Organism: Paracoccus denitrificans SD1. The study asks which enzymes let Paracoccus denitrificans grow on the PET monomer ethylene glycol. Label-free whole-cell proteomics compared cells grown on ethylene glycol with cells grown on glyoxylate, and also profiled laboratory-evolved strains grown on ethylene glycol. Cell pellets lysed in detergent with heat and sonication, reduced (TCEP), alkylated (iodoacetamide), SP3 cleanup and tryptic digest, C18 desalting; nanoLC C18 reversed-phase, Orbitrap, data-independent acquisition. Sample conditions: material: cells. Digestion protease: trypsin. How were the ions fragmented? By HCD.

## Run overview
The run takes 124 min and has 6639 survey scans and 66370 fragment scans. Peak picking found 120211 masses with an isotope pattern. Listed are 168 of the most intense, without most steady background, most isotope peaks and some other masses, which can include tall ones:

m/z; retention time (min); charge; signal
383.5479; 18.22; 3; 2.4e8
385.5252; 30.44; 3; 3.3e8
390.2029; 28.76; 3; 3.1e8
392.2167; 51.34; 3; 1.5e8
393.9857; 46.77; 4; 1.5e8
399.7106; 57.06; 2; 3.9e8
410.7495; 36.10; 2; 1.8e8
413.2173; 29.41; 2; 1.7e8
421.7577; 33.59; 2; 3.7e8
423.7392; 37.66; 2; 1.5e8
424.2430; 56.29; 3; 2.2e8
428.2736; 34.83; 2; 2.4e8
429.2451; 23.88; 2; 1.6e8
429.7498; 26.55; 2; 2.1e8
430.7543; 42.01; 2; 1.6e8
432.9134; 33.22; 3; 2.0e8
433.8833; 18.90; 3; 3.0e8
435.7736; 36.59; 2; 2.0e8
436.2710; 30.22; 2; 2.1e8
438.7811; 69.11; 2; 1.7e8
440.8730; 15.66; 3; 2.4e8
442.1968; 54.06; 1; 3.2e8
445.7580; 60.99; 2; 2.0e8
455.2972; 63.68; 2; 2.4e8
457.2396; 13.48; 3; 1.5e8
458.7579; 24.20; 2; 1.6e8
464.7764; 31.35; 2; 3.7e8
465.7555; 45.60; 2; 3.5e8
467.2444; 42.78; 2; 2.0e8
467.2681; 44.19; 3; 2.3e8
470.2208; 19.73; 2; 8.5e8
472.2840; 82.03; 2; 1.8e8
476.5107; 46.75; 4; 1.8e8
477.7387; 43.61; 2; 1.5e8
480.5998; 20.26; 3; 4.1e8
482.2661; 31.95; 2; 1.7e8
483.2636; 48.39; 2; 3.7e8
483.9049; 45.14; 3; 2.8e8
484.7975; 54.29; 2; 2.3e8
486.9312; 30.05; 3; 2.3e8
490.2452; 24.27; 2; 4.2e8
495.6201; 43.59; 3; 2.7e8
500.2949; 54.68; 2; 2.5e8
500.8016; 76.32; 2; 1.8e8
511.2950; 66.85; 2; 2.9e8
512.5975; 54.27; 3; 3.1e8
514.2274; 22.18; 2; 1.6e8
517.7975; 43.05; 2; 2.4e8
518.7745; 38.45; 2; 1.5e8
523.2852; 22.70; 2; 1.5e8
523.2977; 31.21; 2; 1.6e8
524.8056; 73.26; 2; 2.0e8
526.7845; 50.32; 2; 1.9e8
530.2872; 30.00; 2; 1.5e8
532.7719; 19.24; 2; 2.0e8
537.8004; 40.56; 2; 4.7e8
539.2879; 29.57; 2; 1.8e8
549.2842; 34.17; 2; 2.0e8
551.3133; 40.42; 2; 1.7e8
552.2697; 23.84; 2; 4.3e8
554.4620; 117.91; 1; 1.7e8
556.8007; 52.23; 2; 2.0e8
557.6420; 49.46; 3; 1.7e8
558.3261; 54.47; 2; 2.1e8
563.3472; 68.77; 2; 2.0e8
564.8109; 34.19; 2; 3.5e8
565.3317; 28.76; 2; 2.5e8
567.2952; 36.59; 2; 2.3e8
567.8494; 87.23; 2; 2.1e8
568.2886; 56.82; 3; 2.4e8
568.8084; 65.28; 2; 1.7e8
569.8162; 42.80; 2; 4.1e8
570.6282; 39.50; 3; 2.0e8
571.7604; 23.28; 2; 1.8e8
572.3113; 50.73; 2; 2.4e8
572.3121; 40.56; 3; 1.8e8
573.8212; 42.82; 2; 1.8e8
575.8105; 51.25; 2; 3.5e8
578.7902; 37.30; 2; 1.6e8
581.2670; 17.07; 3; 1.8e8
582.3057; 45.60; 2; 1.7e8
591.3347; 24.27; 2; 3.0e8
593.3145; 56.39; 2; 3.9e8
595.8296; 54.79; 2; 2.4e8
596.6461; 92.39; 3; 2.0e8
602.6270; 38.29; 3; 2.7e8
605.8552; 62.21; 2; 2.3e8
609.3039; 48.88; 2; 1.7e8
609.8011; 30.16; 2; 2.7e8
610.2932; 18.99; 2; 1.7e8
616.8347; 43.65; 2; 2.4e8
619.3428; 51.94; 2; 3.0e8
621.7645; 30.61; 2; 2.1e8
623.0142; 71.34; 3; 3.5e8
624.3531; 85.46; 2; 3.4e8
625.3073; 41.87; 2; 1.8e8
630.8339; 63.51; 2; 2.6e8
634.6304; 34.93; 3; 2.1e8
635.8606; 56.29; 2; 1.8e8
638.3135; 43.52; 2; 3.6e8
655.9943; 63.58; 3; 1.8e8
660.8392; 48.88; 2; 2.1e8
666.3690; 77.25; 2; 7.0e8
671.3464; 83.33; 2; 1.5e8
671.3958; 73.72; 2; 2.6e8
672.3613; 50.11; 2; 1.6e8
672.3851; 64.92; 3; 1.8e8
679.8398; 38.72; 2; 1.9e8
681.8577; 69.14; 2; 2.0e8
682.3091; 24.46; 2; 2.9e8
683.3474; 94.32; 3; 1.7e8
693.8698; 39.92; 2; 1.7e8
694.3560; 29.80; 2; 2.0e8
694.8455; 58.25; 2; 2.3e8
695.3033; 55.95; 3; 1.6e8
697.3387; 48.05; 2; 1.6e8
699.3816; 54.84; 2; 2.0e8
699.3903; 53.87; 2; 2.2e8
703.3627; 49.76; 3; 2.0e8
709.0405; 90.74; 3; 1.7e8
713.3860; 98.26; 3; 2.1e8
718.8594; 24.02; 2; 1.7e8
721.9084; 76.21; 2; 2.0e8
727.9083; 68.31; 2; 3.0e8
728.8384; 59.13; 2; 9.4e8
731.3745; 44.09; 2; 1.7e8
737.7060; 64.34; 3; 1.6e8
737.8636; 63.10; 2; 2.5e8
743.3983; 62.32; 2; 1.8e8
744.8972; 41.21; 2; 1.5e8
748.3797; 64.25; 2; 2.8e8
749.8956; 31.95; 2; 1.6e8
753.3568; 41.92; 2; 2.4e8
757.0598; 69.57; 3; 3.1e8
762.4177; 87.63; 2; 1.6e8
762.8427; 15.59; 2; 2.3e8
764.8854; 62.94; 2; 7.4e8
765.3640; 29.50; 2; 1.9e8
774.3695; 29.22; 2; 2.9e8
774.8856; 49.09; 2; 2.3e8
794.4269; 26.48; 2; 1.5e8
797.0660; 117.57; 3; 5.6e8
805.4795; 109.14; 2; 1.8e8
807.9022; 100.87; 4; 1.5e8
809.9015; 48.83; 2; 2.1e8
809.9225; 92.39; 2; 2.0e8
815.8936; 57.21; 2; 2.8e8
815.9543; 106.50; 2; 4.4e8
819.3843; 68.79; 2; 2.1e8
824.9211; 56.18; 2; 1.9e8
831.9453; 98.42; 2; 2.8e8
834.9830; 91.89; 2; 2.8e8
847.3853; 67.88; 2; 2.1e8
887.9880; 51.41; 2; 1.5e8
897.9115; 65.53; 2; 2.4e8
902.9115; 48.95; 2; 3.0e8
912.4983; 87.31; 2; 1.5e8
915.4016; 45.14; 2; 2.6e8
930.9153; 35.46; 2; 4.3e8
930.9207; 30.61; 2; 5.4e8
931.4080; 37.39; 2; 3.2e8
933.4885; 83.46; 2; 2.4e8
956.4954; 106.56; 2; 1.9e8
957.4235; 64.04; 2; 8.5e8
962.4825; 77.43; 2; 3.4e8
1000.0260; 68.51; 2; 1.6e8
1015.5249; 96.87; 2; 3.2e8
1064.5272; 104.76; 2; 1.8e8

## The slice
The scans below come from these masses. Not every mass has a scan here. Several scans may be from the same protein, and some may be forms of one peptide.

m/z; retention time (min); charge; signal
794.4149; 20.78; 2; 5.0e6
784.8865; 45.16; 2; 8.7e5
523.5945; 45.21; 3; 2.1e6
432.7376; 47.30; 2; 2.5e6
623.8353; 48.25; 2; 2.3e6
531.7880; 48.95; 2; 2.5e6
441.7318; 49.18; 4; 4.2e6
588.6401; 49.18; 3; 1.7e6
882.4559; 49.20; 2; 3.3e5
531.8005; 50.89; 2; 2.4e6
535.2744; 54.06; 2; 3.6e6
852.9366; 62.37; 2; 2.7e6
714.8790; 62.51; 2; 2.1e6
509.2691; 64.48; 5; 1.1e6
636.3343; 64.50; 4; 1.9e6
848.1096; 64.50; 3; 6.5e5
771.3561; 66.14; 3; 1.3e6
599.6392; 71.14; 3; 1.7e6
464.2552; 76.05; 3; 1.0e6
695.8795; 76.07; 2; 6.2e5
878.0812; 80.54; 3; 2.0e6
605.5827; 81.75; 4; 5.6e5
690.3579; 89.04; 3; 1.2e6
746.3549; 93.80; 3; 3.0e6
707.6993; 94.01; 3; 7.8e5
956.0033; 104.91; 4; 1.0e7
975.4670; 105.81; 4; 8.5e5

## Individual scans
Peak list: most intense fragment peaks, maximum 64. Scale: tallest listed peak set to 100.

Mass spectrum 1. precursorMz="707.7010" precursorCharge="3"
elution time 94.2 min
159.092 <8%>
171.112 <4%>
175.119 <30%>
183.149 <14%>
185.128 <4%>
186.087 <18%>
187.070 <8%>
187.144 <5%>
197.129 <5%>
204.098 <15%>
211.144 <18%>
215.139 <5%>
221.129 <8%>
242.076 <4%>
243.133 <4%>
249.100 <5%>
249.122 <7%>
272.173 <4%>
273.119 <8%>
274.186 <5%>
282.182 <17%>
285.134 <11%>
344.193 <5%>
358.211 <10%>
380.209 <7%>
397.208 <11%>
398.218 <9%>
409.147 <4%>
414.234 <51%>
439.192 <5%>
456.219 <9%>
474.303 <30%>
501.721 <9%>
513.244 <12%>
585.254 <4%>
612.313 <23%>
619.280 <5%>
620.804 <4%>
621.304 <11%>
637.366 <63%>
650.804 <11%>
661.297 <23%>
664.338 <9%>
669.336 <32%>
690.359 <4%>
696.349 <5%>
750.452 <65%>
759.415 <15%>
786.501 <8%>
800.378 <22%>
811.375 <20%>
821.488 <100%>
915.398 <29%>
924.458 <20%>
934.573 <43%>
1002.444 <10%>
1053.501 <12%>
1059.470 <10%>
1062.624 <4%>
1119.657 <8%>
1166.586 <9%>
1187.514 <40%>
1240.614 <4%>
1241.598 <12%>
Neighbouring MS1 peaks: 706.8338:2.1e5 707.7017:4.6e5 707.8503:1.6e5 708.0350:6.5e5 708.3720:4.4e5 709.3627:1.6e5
Rank 1: HFIDVGMDSGQLALYSIVR
Match probability: 99%
Labelled peaks: y1 at 175.119 | int LA at 185.128 | int GQ at 186.087 | int SGQ at 273.119 | y2 at 274.186 | b2 at 285.134 | b3-H2O at 380.209 | b3 at 398.218 | y4 at 474.303 | b9^2+ at 501.721 | b4 at 513.244 | b11-H2O^2+ at 585.254 | b5 at 612.313 | y5 at 637.366 | b12^2+ at 650.804 | b6 at 669.336 | y6 at 750.452 | b7 at 800.378 | y7 at 821.488 | b8 at 915.398 | b17^2+ at 924.458 | y8 at 934.573 | b9 at 1002.444 | y9 at 1062.624 | y10 at 1119.657 | b11 at 1187.514

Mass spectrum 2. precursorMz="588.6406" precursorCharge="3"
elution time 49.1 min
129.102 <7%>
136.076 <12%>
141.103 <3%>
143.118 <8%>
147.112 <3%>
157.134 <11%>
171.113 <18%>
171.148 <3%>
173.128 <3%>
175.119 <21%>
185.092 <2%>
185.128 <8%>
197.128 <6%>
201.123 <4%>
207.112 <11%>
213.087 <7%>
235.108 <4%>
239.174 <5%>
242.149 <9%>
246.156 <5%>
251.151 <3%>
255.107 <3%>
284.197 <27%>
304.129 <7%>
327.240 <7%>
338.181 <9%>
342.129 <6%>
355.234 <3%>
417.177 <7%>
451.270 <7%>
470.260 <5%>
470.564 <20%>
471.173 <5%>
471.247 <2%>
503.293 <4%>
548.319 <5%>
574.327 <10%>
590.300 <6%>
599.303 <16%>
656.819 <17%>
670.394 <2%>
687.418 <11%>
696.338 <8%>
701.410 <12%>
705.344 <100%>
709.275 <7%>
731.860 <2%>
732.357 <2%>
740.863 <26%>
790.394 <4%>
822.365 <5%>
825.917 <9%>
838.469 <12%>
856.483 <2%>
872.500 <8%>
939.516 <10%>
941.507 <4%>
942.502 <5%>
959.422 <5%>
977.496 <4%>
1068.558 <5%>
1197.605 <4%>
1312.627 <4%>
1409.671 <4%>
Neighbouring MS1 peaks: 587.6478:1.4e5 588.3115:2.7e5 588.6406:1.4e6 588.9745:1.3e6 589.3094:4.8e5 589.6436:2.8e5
Rank 1: LGLAPDEETHIHIYR
Match probability: 99%
Labelled peaks: Y immonium at 136.076 | a2 at 143.118 | int LA-CO at 157.134 | b2 at 171.113 | y1 at 175.119 | int PD-CO at 185.092 | int LA at 185.128 | int PD at 213.087 | int GLA at 242.149 | int HI at 251.151 | b3 at 284.197 | a4 at 327.240 | y2 at 338.181 | int PDE at 342.129 | b4 at 355.234 | y3 at 451.270 | y7^2+ at 470.260 | int PDEE at 471.173 | y9-H2O^2+ at 590.300 | y9^2+ at 599.303 | y10^2+ at 656.819 | y11-H2O^2+ at 696.338 | y5 at 701.410 | y11^2+ at 705.344 | int PDEETH at 709.275 | y12-H2O^2+ at 731.860 | y12-H2O^2+ isotope at 732.357 | y12^2+ at 740.863 | y14^2+ at 825.917 | y6 at 838.469 | y7 at 939.516 | y8 at 1068.558 | y9 at 1197.605 | y10 at 1312.627 | y11 at 1409.671

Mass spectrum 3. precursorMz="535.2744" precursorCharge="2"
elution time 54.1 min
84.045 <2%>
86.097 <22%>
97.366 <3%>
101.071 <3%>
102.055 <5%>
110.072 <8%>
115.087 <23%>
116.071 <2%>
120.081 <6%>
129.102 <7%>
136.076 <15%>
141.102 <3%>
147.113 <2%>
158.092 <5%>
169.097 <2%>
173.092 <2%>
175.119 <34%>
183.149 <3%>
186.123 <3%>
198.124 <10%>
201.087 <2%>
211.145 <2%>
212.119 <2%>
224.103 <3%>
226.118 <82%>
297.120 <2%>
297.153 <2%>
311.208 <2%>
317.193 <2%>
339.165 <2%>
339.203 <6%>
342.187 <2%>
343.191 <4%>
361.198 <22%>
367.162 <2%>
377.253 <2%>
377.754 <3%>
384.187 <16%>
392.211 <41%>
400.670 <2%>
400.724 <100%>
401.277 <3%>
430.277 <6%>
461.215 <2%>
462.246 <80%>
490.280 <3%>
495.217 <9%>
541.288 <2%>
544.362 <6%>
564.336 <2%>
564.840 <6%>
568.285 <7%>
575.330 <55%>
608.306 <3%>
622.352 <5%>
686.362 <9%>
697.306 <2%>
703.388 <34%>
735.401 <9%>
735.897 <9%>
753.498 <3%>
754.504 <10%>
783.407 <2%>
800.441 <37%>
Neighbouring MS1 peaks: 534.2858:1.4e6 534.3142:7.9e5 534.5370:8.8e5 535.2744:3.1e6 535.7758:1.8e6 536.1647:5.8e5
Rank 1: no confident match

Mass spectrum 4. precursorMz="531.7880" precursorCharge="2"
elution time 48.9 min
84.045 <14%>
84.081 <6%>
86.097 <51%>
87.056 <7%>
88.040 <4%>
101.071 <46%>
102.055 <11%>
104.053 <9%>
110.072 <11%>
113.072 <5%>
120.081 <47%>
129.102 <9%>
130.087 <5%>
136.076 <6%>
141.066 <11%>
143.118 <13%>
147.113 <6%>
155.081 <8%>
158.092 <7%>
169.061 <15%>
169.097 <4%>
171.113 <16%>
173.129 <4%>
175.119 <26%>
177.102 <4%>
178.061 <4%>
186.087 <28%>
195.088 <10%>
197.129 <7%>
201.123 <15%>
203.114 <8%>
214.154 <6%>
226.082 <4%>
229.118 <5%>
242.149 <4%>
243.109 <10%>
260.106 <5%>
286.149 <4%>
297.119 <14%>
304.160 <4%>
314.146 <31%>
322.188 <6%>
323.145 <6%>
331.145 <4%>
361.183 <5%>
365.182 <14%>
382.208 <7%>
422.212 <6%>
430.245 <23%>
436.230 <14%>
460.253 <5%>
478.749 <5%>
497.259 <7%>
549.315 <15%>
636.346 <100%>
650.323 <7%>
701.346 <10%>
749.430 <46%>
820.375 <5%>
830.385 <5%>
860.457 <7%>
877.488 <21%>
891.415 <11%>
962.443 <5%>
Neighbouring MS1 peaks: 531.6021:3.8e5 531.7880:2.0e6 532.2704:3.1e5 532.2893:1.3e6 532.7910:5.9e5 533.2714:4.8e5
Rank 1: ANQISLNFR
Match probability: 99%
Labelled peaks: Q-NH3 immonium at 84.045 | L/I immonium at 86.097 | N immonium at 87.056 | Q immonium at 101.071 | F immonium at 120.081 | a2 at 158.092 | b2-NH3 at 169.061 | int IS-CO at 173.129 | y1 at 175.119 | b2 at 186.087 | int IS at 201.123 | int QI-CO at 214.154 | int QI at 242.149 | int NQ at 243.109 | a3 at 286.149 | b3-NH3 at 297.119 | b3 at 314.146 | y2 at 322.188 | y7-H2O^2+ at 430.245 | y3 at 436.230 | y4 at 549.315 | y5 at 636.346 | y6 at 749.430 | y7-NH3 at 860.457 | y7 at 877.488

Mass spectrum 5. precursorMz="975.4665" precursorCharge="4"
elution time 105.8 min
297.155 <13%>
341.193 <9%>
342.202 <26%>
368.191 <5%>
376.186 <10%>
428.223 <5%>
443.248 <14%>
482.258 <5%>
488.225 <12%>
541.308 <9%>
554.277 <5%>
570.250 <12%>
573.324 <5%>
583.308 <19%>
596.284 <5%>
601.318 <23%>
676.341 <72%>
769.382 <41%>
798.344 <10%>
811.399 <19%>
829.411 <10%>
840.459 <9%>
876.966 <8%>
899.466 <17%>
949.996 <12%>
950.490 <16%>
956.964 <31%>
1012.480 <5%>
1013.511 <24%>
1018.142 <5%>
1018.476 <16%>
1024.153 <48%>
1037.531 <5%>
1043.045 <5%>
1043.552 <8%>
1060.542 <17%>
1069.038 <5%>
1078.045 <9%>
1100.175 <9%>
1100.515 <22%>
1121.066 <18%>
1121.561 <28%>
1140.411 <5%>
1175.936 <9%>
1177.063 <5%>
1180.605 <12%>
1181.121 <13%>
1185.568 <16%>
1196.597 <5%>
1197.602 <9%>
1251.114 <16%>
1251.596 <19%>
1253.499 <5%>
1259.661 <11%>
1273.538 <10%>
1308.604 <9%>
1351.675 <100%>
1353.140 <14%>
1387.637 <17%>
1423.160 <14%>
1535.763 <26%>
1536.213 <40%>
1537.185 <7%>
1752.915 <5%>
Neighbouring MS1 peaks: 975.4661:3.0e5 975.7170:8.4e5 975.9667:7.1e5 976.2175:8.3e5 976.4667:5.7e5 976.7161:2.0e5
Rank 1: DILTGTPMPQAASDMESQLDFLWPGHGYGLEISHGK
Match probability: 99%
Labelled peaks: int PQA at 297.155 | y3 at 341.193 | b3 at 342.202 | int PQAA at 368.191 | int LDF at 376.186 | y4 at 428.223 | b4 at 443.248 | b5-H2O at 482.258 | y5 at 541.308 | int PQAASD at 570.250 | a6 at 573.324 | b6-H2O at 583.308 | int PMPQAA at 596.284 | b6 at 601.318 | y13^2+ at 676.341 | y14^2+ at 769.382 | b8-H2O at 811.399 | b8 at 829.411 | y8 at 840.459 | y16^2+ at 899.466 | y17^2+ at 956.964 | y18^2+ at 1013.511 | y28^3+ at 1024.153 | y10 at 1060.542 | y19-NH3^2+ at 1069.038 | y30^3+ at 1100.175 | y30^3+ isotope at 1100.515 | y20^2+ at 1121.066 | y20^2+ isotope at 1121.561 | y21-NH3^2+ at 1177.063 | y21^2+ at 1185.568 | b12 at 1196.597 | y11 at 1197.602 | y22^2+ at 1251.114 | b35^3+ at 1251.596 | y23^2+ at 1308.604 | y13 at 1351.675 | y25^2+ at 1387.637 | y26^2+ at 1423.160

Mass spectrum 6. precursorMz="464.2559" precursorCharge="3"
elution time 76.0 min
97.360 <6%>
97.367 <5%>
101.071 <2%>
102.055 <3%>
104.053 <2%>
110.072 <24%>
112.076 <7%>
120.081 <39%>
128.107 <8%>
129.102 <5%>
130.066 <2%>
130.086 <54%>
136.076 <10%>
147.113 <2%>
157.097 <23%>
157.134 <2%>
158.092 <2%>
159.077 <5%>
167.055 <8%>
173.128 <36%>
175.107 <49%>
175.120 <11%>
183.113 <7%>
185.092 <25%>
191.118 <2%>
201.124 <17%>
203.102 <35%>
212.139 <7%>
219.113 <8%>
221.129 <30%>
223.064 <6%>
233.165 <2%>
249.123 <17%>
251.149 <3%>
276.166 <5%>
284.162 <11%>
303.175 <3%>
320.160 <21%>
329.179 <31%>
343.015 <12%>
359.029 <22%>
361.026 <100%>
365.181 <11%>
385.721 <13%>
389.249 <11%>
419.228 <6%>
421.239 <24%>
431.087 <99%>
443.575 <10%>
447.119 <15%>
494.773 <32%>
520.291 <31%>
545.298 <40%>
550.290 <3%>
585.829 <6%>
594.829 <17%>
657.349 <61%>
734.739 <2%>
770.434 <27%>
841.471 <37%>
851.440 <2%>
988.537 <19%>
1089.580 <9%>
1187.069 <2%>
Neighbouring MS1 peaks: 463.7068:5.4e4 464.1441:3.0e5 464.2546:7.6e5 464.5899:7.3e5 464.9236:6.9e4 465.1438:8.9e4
Rank 1: TTVTFALHMLTR
Match probability: 99%
Labelled peaks: M immonium at 104.053 | H immonium at 110.072 | F immonium at 120.081 | y1-NH3 at 158.092 | int TV-CO at 173.128 | a2 at 175.107 | y1 at 175.120 | int TV-H2O at 183.113 | b2-H2O at 185.092 | int FA-CO at 191.118 | int TV at 201.124 | b2 at 203.102 | int FA at 219.113 | int TF-CO at 221.129 | int TF at 249.123 | int LH at 251.149 | y2 at 276.166 | b3-H2O at 284.162 | int TFA at 320.160 | y5^2+ at 329.179 | y6^2+ at 385.721 | y3 at 389.249 | int VTFA at 419.228 | y7^2+ at 421.239 | y8^2+ at 494.773 | y4 at 520.291 | y9^2+ at 545.298 | b5 at 550.290 | y10-H2O^2+ at 585.829 | y10^2+ at 594.829 | y5 at 657.349 | y6 at 770.434 | y7 at 841.471 | y8 at 988.537 | y9 at 1089.580

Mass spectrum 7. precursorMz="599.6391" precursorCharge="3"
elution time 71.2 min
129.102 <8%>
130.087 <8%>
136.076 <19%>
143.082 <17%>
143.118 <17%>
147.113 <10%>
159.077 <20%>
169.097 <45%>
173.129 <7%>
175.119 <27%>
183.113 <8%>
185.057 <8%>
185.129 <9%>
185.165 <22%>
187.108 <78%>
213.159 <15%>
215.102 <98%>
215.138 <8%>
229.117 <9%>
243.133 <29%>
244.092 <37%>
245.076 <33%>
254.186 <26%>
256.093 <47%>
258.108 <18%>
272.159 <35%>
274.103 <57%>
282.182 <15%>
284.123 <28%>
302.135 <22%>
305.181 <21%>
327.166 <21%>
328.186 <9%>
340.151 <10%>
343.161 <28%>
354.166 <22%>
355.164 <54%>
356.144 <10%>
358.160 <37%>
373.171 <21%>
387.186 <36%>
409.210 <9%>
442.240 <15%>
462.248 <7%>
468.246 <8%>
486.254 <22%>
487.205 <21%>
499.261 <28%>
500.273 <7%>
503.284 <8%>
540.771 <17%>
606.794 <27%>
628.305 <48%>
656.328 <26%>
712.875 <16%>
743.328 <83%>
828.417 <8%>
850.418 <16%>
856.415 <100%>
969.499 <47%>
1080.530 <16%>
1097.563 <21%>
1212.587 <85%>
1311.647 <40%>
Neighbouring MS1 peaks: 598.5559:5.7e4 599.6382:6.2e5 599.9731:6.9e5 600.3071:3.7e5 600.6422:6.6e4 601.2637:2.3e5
Rank 1: VDSAIVDQLLDEGHSAK
Match probability: 99%
Labelled peaks: y1-H2O at 129.102 | y1-NH3 at 130.087 | y1 at 147.113 | int SA at 159.077 | int AI at 185.129 | int IV-CO at 185.165 | a2 at 187.108 | int IV at 213.159 | b2 at 215.102 | int LD at 229.117 | int DQ at 244.092 | int DE at 245.076 | int DSA-H2O at 256.093 | int SAI at 272.159 | int DSA at 274.103 | b3-H2O at 284.123 | b3 at 302.135 | y3 at 305.181 | int IVD at 328.186 | int LDE-H2O at 340.151 | int VDQ at 343.161 | b4-H2O at 355.164 | int LDE at 358.160 | b4 at 373.171 | int DSAI at 387.186 | y4 at 442.240 | b5-H2O at 468.246 | b5 at 486.254 | y5 at 499.261 | y10-NH3^2+ at 540.771 | y11^2+ at 606.794 | y6 at 628.305 | y12^2+ at 656.328 | y13^2+ at 712.875 | y7 at 743.328 | b8 at 828.417 | y8 at 856.415 | y9 at 969.499 | y10-NH3 at 1080.530 | y10 at 1097.563 | y11 at 1212.587 | y12 at 1311.647

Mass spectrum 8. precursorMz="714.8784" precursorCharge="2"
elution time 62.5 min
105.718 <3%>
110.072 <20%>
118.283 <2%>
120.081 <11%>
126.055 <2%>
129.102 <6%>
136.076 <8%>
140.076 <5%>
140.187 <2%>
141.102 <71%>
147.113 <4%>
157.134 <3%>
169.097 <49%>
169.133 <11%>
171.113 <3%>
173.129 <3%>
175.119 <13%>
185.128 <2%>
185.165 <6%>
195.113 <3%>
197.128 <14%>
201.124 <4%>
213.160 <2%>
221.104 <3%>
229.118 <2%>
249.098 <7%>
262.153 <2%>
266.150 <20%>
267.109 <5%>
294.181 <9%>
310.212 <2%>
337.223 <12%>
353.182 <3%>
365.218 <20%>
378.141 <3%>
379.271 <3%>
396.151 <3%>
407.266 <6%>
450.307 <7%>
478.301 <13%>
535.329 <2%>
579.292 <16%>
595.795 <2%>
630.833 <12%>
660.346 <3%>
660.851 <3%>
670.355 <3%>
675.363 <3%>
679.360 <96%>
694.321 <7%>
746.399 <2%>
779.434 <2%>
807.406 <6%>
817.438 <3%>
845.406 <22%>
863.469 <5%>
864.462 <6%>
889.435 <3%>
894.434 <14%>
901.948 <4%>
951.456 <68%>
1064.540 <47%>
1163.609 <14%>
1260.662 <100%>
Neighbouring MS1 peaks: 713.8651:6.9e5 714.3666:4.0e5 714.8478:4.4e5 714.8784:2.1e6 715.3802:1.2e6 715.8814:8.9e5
Rank 1: APPVIGSIDMSVSR
Match probability: 99%
Labelled peaks: a2 at 141.102 | b2 at 169.097 | int PV-CO at 169.133 | int IG at 171.113 | int SI-CO at 173.129 | y1 at 175.119 | int VI-CO at 185.165 | int PP at 195.113 | int PV at 197.128 | int SI at 201.124 | int VI at 213.160 | int ID at 229.118 | y2 at 262.153 | b3 at 266.150 | int PPV at 294.181 | int PVI at 310.212 | a4 at 337.223 | b4 at 365.218 | int PPVI at 407.266 | a5 at 450.307 | b5 at 478.301 | b6 at 535.329 | y5 at 579.292 | y12^2+ at 630.833 | y13-H2O^2+ at 670.355 | y13^2+ at 679.360 | y6 at 694.321 | y7 at 807.406 | y8 at 894.434 | y9 at 951.456 | y10 at 1064.540 | y11 at 1163.609 | y12 at 1260.662

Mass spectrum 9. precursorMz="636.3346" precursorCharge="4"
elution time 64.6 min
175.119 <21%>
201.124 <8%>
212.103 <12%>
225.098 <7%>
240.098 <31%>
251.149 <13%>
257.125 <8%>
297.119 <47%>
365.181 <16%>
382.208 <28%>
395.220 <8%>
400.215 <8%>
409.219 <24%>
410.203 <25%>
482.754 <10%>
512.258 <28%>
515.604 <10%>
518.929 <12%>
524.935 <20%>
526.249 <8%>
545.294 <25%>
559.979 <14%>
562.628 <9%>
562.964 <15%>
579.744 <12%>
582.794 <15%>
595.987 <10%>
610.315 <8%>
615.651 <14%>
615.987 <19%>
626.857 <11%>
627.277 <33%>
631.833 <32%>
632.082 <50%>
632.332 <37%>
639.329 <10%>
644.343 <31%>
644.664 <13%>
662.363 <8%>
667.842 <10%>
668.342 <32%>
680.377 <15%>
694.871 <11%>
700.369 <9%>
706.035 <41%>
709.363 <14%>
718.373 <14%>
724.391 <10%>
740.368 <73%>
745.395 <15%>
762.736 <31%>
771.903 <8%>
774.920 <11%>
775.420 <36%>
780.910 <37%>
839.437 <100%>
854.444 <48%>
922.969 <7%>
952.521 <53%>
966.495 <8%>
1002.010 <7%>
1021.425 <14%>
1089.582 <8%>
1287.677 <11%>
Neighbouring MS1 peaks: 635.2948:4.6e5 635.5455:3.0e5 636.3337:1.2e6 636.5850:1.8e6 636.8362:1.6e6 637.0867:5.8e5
Rank 1: QQGLLASHFATTPTHLVLDEAHR
Match probability: 99%
Labelled peaks: y1 at 175.119 | int SH at 225.098 | b2-NH3 at 240.098 | int HL at 251.149 | b2 at 257.125 | b3-NH3 at 297.119 | b4-H2O at 409.219 | b4-NH3 at 410.203 | b9-H2O^2+ at 482.754 | y4 at 512.258 | y9^2+ at 545.294 | y16^3+ at 615.651 | y16^3+ isotope at 615.987 | precursor-H2O^4+ at 631.833 | precursor-NH3^4+ at 632.082 | precursor-NH3^4+ isotope at 632.332 | y11^2+ at 644.343 | y17^3+ at 644.664 | b13-H2O^2+ at 667.842 | y18^3+ at 668.342 | b7-H2O at 680.377 | y12^2+ at 694.871 | y19^3+ at 706.035 | b14-H2O^2+ at 718.373 | y6 at 740.368 | y13^2+ at 745.395 | y21^3+ at 762.736 | y14-H2O^2+ at 771.903 | y14^2+ at 780.910 | y7 at 839.437 | y15^2+ at 854.444 | y16^2+ at 922.969 | y8 at 952.521 | y17^2+ at 966.495 | y18^2+ at 1002.010 | y9 at 1089.582 | y11 at 1287.677

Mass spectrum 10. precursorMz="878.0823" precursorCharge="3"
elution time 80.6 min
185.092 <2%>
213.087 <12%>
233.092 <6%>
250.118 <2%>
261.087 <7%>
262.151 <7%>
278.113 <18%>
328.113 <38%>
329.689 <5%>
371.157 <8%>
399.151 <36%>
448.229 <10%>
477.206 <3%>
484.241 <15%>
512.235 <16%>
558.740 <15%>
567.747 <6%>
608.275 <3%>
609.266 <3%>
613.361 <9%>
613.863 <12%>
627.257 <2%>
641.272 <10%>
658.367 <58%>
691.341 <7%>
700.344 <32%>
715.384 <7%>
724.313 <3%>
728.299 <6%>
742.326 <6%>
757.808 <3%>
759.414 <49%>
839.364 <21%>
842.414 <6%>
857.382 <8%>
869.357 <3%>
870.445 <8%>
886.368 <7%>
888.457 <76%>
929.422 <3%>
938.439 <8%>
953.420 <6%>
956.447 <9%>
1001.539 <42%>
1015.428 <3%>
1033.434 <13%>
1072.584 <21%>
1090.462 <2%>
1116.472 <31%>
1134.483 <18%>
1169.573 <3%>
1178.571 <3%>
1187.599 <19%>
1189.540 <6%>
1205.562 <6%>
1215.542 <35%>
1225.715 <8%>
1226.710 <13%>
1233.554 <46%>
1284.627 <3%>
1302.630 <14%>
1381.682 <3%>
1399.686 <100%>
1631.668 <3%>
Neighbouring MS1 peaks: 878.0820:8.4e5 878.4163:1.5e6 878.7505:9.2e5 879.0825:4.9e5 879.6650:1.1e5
Rank 1: YNPDHTGTFTVPDDALETPIWSR
Match probability: 99%
Labelled peaks: int PD-CO at 185.092 | int PD at 213.087 | a2 at 250.118 | b2-NH3 at 261.087 | y2 at 262.151 | b2 at 278.113 | int PDD at 328.113 | y5^2+ at 329.689 | int PDDA at 399.151 | y3 at 448.229 | int PDDAL at 512.235 | b10-H2O^2+ at 558.740 | b10^2+ at 567.747 | b11-H2O^2+ at 608.275 | int PDHTGT at 609.266 | b5 at 627.257 | int PDDALE at 641.272 | y5 at 658.367 | y12-H2O^2+ at 691.341 | y12^2+ at 700.344 | b6 at 728.299 | y6 at 759.414 | y7-H2O at 870.445 | b8 at 886.368 | y7 at 888.457 | y8 at 1001.539 | b9-H2O at 1015.428 | b9 at 1033.434 | y9 at 1072.584 | b10-H2O at 1116.472 | b10 at 1134.483 | y10 at 1187.599 | a11 at 1205.562 | b11-H2O at 1215.542 | b11 at 1233.554 | y11-H2O at 1284.627 | y11 at 1302.630 | y12-H2O at 1381.682 | y12 at 1399.686

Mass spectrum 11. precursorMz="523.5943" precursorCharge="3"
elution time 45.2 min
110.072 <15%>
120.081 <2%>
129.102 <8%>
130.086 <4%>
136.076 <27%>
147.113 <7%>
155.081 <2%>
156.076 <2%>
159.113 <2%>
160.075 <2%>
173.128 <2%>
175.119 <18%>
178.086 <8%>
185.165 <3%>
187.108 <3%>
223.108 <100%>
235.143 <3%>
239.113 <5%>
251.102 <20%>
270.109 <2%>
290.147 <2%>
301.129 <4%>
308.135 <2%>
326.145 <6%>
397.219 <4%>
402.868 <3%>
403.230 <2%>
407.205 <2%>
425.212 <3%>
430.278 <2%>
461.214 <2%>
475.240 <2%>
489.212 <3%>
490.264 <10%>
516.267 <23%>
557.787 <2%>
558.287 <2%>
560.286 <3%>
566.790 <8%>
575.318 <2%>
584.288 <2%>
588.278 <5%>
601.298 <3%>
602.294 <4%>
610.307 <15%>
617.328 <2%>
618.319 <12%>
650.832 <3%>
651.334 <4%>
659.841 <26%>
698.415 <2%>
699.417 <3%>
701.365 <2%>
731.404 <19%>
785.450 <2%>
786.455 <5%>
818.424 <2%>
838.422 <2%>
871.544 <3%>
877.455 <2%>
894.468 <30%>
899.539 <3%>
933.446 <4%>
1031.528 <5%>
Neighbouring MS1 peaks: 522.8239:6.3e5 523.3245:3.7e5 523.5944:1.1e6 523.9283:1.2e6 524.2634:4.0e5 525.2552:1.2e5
Rank 1: SYVSTHYLQSIDR
Match probability: 99%
Labelled peaks: H immonium at 110.072 | Y immonium at 136.076 | int VS-CO at 159.113 | y1 at 175.119 | int VS at 187.108 | a2 at 223.108 | int TH at 239.113 | b2 at 251.102 | y2 at 290.147 | int HY at 301.129 | int STH-H2O at 308.135 | int STH at 326.145 | y3 at 403.230 | y10^3+ at 407.205 | int VSTH at 425.212 | int STHY at 489.212 | y4 at 490.264 | y8^2+ at 516.267 | y9-H2O^2+ at 557.787 | y9-H2O^2+ isotope at 558.287 | y9^2+ at 566.790 | y5-NH3 at 601.298 | y10^2+ at 610.307 | y5 at 618.319 | y11-H2O^2+ at 650.832 | y11-NH3^2+ at 651.334 | y11^2+ at 659.841 | y6 at 731.404 | y7 at 894.468 | b8-H2O at 933.446 | y8 at 1031.528

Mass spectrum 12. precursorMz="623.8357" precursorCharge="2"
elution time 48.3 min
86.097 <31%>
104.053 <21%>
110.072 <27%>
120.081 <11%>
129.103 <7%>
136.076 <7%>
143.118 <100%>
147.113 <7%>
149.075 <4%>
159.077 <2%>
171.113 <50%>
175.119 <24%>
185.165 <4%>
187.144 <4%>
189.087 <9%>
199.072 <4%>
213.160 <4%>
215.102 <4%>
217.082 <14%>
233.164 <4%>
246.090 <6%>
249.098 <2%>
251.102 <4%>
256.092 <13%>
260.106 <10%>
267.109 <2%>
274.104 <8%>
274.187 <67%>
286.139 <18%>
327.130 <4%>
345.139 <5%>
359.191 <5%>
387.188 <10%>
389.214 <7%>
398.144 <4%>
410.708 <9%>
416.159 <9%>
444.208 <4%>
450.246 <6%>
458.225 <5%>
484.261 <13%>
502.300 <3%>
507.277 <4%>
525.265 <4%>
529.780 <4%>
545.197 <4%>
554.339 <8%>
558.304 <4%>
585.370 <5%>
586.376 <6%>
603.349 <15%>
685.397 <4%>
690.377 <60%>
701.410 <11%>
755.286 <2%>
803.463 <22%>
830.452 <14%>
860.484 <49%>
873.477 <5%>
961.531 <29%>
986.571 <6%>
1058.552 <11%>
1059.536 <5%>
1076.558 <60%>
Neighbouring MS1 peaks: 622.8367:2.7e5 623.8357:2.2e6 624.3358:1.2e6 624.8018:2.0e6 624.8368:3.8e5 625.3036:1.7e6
Rank 1: AVDTGLSTLDVR
Match probability: 99%
Labelled peaks: L/I immonium at 86.097 | a2 at 143.118 | int TG at 159.077 | b2 at 171.113 | y1 at 175.119 | int ST at 189.087 | int DT-H2O at 199.072 | int VD at 215.102 | int DT at 217.082 | int DTG-H2O at 256.092 | int DTG at 274.104 | y2 at 274.187 | b3 at 286.139 | a4 at 359.191 | b4 at 387.188 | y3 at 389.214 | b5 at 444.208 | y4 at 502.300 | y10-H2O^2+ at 529.780 | y5 at 603.349 | y6 at 690.377 | y7 at 803.463 | y8 at 860.484 | y9 at 961.531 | y10-H2O at 1058.552 | y10-NH3 at 1059.536 | y10 at 1076.558

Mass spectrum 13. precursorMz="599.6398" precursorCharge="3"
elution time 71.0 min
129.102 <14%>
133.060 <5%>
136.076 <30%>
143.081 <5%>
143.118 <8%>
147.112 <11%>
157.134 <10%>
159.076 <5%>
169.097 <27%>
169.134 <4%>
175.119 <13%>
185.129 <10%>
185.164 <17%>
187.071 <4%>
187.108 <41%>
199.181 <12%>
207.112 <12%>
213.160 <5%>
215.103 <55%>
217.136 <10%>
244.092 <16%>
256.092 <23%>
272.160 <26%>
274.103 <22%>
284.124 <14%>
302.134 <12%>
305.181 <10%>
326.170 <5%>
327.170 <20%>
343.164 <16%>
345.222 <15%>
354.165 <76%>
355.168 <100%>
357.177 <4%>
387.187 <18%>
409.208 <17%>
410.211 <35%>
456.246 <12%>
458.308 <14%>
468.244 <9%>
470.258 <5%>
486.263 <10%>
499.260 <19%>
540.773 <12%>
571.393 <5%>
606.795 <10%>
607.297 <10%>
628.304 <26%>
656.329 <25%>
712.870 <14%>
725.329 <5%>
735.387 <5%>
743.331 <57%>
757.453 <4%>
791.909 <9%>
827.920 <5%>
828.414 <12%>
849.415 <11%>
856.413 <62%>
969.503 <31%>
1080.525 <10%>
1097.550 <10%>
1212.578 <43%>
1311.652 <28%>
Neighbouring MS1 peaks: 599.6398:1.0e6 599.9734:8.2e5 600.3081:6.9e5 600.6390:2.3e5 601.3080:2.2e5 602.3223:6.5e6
Same precursor as scan 7 and at about the same time. Recurring here: scan 7's y8, y9, y10, y11, y11^2+, y12, y12^2+ and y13^2+.
Rank 1: VDSAIVDQLLDEGHSAK
Match probability: 99%
Labelled peaks: y1-H2O at 129.102 | y1 at 147.112 | int AI-CO at 157.134 | int SA at 159.076 | int AI at 185.129 | int IV-CO at 185.164 | int EG at 187.071 | a2 at 187.108 | int IV at 213.160 | b2 at 215.103 | int DQ at 244.092 | int DSA-H2O at 256.092 | int SAI at 272.160 | int DSA at 274.103 | b3-H2O at 284.124 | b3 at 302.134 | y3 at 305.181 | int DQL at 357.177 | int DSAI at 387.187 | int IVDQ at 456.246 | b5-H2O at 468.244 | int DQLL at 470.258 | y5 at 499.260 | y10-NH3^2+ at 540.773 | y11^2+ at 606.795 | y11^2+ isotope at 607.297 | y6 at 628.304 | y12^2+ at 656.329 | y13^2+ at 712.870 | y7 at 743.331 | y15^2+ at 791.909 | b8 at 828.414 | y16^2+ at 849.415 | y8 at 856.413 | y9 at 969.503 | y10-NH3 at 1080.525 | y10 at 1097.550 | y11 at 1212.578 | y12 at 1311.652

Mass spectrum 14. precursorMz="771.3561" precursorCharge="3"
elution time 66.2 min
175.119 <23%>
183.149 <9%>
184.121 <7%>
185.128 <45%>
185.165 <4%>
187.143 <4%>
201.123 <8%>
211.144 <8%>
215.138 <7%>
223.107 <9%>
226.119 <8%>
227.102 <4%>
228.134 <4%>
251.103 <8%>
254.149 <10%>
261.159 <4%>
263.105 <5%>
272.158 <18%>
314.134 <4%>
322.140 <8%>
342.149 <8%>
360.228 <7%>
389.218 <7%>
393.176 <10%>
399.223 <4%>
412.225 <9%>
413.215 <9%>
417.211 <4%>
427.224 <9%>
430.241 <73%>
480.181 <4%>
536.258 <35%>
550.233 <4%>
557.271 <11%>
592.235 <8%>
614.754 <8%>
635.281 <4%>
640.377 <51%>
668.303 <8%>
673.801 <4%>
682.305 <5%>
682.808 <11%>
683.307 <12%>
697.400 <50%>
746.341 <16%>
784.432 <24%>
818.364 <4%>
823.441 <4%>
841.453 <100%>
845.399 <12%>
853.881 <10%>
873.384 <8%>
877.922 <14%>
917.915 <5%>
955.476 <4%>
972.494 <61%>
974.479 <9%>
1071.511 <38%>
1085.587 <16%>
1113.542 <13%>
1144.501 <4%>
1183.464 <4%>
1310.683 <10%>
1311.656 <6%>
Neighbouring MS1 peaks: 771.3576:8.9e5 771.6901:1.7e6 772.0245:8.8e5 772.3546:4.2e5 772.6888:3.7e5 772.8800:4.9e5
Rank 1: none found

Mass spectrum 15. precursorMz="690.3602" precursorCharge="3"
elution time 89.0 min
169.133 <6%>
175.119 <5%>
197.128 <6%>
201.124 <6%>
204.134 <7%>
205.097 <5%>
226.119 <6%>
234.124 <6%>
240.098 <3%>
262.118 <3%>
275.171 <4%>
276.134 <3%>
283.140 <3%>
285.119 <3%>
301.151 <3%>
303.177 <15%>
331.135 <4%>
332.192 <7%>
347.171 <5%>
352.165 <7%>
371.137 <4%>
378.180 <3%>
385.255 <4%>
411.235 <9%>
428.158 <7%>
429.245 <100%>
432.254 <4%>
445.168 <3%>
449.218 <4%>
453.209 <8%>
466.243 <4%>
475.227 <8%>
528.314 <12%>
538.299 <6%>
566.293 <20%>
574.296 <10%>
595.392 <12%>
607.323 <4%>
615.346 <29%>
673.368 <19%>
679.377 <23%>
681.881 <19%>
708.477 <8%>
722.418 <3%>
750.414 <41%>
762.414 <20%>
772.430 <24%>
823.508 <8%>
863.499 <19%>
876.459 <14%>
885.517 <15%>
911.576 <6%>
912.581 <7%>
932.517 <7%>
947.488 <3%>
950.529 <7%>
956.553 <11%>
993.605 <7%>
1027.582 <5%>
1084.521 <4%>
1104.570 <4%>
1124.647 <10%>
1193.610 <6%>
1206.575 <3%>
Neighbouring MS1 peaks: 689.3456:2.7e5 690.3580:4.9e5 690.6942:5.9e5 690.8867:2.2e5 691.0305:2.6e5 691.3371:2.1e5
Rank 1: DLSHLLALSN[Deamidated]GANFSVPGAGK
Match probability: 95%
Labelled peaks: int VP-CO at 169.133 | int VP at 197.128 | a2 at 201.124 | y2 at 204.134 | int PGA at 226.119 | int NF-CO at 234.124 | int NF at 262.118 | y3 at 275.171 | int PGAG at 283.140 | y4 at 332.192 | y5 at 429.245 | b8^2+ at 432.254 | b4 at 453.209 | y6 at 528.314 | a5 at 538.299 | b5 at 566.293 | y7 at 615.346 | b6 at 679.377 | a7 at 722.418 | b7 at 750.414 | y8 at 762.414 | b8 at 863.499 | y9 at 876.459 | b9-H2O at 932.517 | y10 at 947.488 | b9 at 950.529 | b11-H2O at 1104.570 | b12 at 1193.610 | y13 at 1206.575

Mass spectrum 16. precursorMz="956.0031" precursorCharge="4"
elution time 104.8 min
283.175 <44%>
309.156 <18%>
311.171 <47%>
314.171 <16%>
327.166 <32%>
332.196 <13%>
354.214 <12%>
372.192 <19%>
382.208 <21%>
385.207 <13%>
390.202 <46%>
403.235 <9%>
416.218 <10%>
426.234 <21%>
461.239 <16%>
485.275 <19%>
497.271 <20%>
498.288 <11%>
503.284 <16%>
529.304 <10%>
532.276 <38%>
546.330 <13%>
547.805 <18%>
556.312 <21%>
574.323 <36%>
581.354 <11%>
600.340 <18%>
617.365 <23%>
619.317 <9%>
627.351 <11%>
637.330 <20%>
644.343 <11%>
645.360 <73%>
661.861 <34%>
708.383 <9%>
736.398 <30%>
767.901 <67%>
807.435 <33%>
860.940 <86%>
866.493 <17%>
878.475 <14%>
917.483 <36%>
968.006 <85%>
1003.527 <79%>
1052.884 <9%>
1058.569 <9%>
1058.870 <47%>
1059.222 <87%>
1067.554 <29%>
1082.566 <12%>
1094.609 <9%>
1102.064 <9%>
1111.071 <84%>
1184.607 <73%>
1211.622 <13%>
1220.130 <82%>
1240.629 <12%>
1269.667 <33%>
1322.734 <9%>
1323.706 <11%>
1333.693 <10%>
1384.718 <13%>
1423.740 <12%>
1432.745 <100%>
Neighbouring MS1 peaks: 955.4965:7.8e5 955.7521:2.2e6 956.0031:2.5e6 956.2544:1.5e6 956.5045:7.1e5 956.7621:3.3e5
Rank 1: unassigned
Seems to contain ions of: ELFLAAPGGVPTQVAFSQATLWPDLDLDREHGVIR [z=4] - b3 at 390.202 | b4 at 503.284 | b5 at 574.323 | y5 at 581.354 | b6 at 645.360 | y7 at 866.493 | y9 at 1094.609

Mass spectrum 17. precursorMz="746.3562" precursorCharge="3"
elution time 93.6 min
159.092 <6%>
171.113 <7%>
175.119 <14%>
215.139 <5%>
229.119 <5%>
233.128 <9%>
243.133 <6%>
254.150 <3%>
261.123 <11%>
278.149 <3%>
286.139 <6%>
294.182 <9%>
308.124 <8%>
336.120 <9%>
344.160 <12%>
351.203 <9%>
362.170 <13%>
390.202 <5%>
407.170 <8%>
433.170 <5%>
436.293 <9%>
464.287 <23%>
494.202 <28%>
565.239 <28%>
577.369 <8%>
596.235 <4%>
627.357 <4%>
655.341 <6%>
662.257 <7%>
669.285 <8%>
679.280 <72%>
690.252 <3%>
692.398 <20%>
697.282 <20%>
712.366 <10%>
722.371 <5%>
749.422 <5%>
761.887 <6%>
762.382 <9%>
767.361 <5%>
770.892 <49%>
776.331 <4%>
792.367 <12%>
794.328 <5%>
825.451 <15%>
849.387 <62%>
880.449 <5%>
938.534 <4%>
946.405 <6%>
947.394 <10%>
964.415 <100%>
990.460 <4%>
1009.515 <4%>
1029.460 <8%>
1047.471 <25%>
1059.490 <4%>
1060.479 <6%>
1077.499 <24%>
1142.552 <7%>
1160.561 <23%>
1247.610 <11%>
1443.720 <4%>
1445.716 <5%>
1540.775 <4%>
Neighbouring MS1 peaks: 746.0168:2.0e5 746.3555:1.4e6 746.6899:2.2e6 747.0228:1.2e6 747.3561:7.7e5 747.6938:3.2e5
Rank 1: no reliable match

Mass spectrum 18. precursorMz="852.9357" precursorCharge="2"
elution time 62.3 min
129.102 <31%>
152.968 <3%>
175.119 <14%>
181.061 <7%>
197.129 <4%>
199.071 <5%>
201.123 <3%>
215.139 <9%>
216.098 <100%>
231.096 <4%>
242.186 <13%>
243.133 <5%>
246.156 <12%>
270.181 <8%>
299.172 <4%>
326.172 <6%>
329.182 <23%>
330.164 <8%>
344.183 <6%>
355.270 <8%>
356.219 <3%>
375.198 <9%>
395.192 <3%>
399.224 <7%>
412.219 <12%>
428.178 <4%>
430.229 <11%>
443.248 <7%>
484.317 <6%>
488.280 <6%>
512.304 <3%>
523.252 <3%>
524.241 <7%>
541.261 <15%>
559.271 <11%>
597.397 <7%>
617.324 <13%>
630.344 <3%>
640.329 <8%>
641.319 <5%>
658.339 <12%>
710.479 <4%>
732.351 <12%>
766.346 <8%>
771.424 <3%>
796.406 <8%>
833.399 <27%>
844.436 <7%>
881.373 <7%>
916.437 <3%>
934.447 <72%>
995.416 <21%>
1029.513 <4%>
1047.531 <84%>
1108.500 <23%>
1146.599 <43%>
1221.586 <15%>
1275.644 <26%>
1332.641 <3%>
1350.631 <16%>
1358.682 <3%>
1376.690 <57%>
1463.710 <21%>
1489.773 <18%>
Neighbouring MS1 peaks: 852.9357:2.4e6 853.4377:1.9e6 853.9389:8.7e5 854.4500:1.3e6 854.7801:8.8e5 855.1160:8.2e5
Rank 1: SQITEVLTTDEIEAR
Match probability: 99%
Labelled peaks: y1 at 175.119 | int IT-H2O at 197.129 | b2-NH3 at 199.071 | int IT at 215.139 | b2 at 216.098 | int TE at 231.096 | int EI at 243.133 | y2 at 246.156 | int ITE-H2O at 326.172 | b3 at 329.182 | int TEV at 330.164 | int ITE at 344.183 | y3 at 375.198 | b4-H2O at 412.219 | b4 at 430.229 | int ITEV at 443.248 | y4 at 488.280 | b5-H2O at 541.261 | b5 at 559.271 | y5 at 617.324 | a6 at 630.344 | b6-H2O at 640.329 | b6-NH3 at 641.319 | b6 at 658.339 | y6 at 732.351 | b7 at 771.424 | y7 at 833.399 | y8-H2O at 916.437 | y8 at 934.447 | y9-H2O at 1029.513 | y9 at 1047.531 | y10 at 1146.599 | y11 at 1275.644 | y12-H2O at 1358.682 | y12 at 1376.690 | y13 at 1489.773

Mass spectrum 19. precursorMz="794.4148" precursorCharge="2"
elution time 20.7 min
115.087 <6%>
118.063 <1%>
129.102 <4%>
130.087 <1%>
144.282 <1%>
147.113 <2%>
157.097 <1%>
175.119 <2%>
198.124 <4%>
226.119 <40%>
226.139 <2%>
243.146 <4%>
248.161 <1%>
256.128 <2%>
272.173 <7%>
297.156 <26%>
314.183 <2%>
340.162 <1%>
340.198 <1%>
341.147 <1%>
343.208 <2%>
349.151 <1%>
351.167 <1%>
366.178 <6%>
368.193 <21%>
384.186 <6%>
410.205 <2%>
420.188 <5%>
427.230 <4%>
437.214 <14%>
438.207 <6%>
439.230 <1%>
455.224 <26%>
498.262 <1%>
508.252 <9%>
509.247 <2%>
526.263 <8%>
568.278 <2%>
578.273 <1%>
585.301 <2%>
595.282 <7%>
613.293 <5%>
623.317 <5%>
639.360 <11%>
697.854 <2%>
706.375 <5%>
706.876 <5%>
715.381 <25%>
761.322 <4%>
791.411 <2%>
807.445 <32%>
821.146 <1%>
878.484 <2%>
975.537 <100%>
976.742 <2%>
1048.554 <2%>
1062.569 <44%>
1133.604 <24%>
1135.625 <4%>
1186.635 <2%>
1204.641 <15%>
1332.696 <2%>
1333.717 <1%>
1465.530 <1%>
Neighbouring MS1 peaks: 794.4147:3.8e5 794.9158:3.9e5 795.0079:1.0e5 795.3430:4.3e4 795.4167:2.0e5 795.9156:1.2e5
Rank 1: unassigned

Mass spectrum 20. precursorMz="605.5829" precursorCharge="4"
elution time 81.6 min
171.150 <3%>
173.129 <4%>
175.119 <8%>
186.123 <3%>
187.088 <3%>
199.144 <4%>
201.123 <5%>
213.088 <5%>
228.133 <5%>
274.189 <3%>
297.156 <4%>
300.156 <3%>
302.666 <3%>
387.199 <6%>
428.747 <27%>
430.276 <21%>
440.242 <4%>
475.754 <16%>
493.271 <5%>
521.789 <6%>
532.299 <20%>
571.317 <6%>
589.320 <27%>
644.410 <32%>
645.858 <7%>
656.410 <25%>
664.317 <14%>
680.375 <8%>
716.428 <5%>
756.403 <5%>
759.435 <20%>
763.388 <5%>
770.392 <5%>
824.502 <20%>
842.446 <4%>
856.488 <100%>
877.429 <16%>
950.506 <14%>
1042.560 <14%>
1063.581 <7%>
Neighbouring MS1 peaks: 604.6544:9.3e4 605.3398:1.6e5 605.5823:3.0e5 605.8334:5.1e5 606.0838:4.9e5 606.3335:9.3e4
Rank 1: KLDHTVAGGAINLSWPDTLGVVR
Match probability: 99%
Labelled peaks: int VV-CO at 171.150 | int TV-CO at 173.129 | y1 at 175.119 | int VV at 199.144 | int TV at 201.123 | int PD at 213.088 | int IN at 228.133 | y2 at 274.189 | y8^2+ at 428.747 | y4 at 430.276 | b9^2+ at 440.242 | b10^2+ at 475.754 | y9^2+ at 521.789 | b11^2+ at 532.299 | b12^2+ at 589.320 | y6 at 644.410 | b13^2+ at 645.858 | b14-H2O^2+ at 680.375 | y7 at 759.435 | y8 at 856.488 | b10 at 950.506 | y9 at 1042.560 | b11 at 1063.581

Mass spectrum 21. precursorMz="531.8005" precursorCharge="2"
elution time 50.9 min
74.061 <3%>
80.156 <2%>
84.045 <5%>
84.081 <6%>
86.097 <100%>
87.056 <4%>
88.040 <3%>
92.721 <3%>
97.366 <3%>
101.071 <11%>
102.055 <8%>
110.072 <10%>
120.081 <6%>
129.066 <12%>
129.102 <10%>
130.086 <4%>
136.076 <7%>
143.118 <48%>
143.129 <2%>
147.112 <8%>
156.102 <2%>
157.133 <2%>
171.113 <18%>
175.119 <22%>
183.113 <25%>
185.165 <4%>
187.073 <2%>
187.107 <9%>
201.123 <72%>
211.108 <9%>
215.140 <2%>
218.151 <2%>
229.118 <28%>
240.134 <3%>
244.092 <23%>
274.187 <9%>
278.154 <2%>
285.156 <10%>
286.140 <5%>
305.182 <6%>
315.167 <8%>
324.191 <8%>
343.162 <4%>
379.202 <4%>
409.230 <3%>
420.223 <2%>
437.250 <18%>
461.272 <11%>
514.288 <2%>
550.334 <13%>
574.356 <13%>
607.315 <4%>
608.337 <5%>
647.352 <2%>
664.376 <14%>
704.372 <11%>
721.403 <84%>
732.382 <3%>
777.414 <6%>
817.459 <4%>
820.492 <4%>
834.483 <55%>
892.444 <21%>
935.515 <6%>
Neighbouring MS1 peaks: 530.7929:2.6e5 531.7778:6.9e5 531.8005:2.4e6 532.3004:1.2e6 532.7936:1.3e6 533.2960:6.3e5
Rank 1: EVLGNLYVR
Match probability: 99%
Labelled peaks: E-H2O immonium at 84.045 | L/I immonium at 86.097 | N immonium at 87.056 | a1 at 102.055 | Y immonium at 136.076 | int LG-CO at 143.118 | int LG at 171.113 | y1 at 175.119 | a2 at 201.123 | b2-H2O at 211.108 | b2 at 229.118 | y2 at 274.187 | int LGN at 285.156 | b3-H2O at 324.191 | y7-NH3^2+ at 409.230 | y3-NH3 at 420.223 | y3 at 437.250 | y4 at 550.334 | b6-H2O at 608.337 | y5-NH3 at 647.352 | y5 at 664.376 | y6-NH3 at 704.372 | y6 at 721.403 | y7-NH3 at 817.459 | y7 at 834.483
Likely interfering peptide: GADVFLGVSAK [z=2] - b2 at 129.066 | y1 at 147.112 | y2 at 218.151 | b3 at 244.092 | y3 at 305.182 | b4 at 343.162 | y5 at 461.272 | y6 at 574.356 | y8 at 820.492 | y9 at 935.515

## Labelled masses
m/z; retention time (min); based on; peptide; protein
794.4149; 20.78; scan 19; unknown; -
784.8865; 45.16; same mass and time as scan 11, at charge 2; SYVSTHYLQSIDR; Helicase domain protein (A1B8R3)
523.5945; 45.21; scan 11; SYVSTHYLQSIDR; Helicase domain protein (A1B8R3)
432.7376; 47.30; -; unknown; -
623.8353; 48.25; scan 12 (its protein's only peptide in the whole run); AVDTGLSTLDVR; Binding-protein-dependent transport systems inner membrane component (A1B099) (rests on one peptide)
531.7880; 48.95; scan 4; ANQISLNFR; Helicase domain protein (A1B8R3)
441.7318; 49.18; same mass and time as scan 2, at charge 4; LGLAPDEETHIHIYR; Helicase domain protein (A1B8R3)
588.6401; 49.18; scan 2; LGLAPDEETHIHIYR; Helicase domain protein (A1B8R3)
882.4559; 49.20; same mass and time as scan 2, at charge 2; LGLAPDEETHIHIYR; Helicase domain protein (A1B8R3)
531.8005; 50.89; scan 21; EVLGNLYVR; Helicase domain protein (A1B8R3)
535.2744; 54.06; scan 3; unknown; -
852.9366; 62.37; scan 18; SQITEVLTTDEIEAR; Helicase domain protein (A1B8R3)
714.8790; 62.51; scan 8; APPVIGSIDMSVSR; Helicase domain protein (A1B8R3)
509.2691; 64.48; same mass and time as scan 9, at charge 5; QQGLLASHFATTPTHLVLDEAHR; Helicase domain protein (A1B8R3)
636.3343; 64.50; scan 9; QQGLLASHFATTPTHLVLDEAHR; Helicase domain protein (A1B8R3)
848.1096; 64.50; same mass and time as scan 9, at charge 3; QQGLLASHFATTPTHLVLDEAHR; Helicase domain protein (A1B8R3)
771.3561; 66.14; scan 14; unknown; -
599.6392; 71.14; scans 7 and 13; VDSAIVDQLLDEGHSAK; Helicase domain protein (A1B8R3)
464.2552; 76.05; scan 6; TTVTFALHMLTR; Helicase domain protein (A1B8R3)
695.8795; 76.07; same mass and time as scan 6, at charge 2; TTVTFALHMLTR; Helicase domain protein (A1B8R3)
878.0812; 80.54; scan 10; YNPDHTGTFTVPDDALETPIWSR; Helicase domain protein (A1B8R3)
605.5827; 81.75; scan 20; KLDHTVAGGAINLSWPDTLGVVR; Helicase domain protein (A1B8R3)
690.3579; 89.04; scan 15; DLSHLLALSN[Deamidated]GANFSVPGAGK; Helicase domain protein (A1B8R3)
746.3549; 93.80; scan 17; unknown; -
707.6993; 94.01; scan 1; HFIDVGMDSGQLALYSIVR; Helicase domain protein (A1B8R3)
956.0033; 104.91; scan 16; unknown; -
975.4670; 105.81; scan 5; DILTGTPMPQAASDMESQLDFLWPGHGYGLEISHGK; Helicase domain protein (A1B8R3)

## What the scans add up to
- Scans 1, 2, 4, 5, 6, 7, 8, 9, 10, 11, 13, 15, 18, 20 and 21: 14 peptides of Helicase domain protein (Pden_3841, A1B8R3). These scans cover residues 12-34, 43-65, 71-79, 105-119, 137-169, 238-260, 284-319, 323-331, 345-363, 414-430, 530-542, 546-560 and 563-576 of its 636 residues.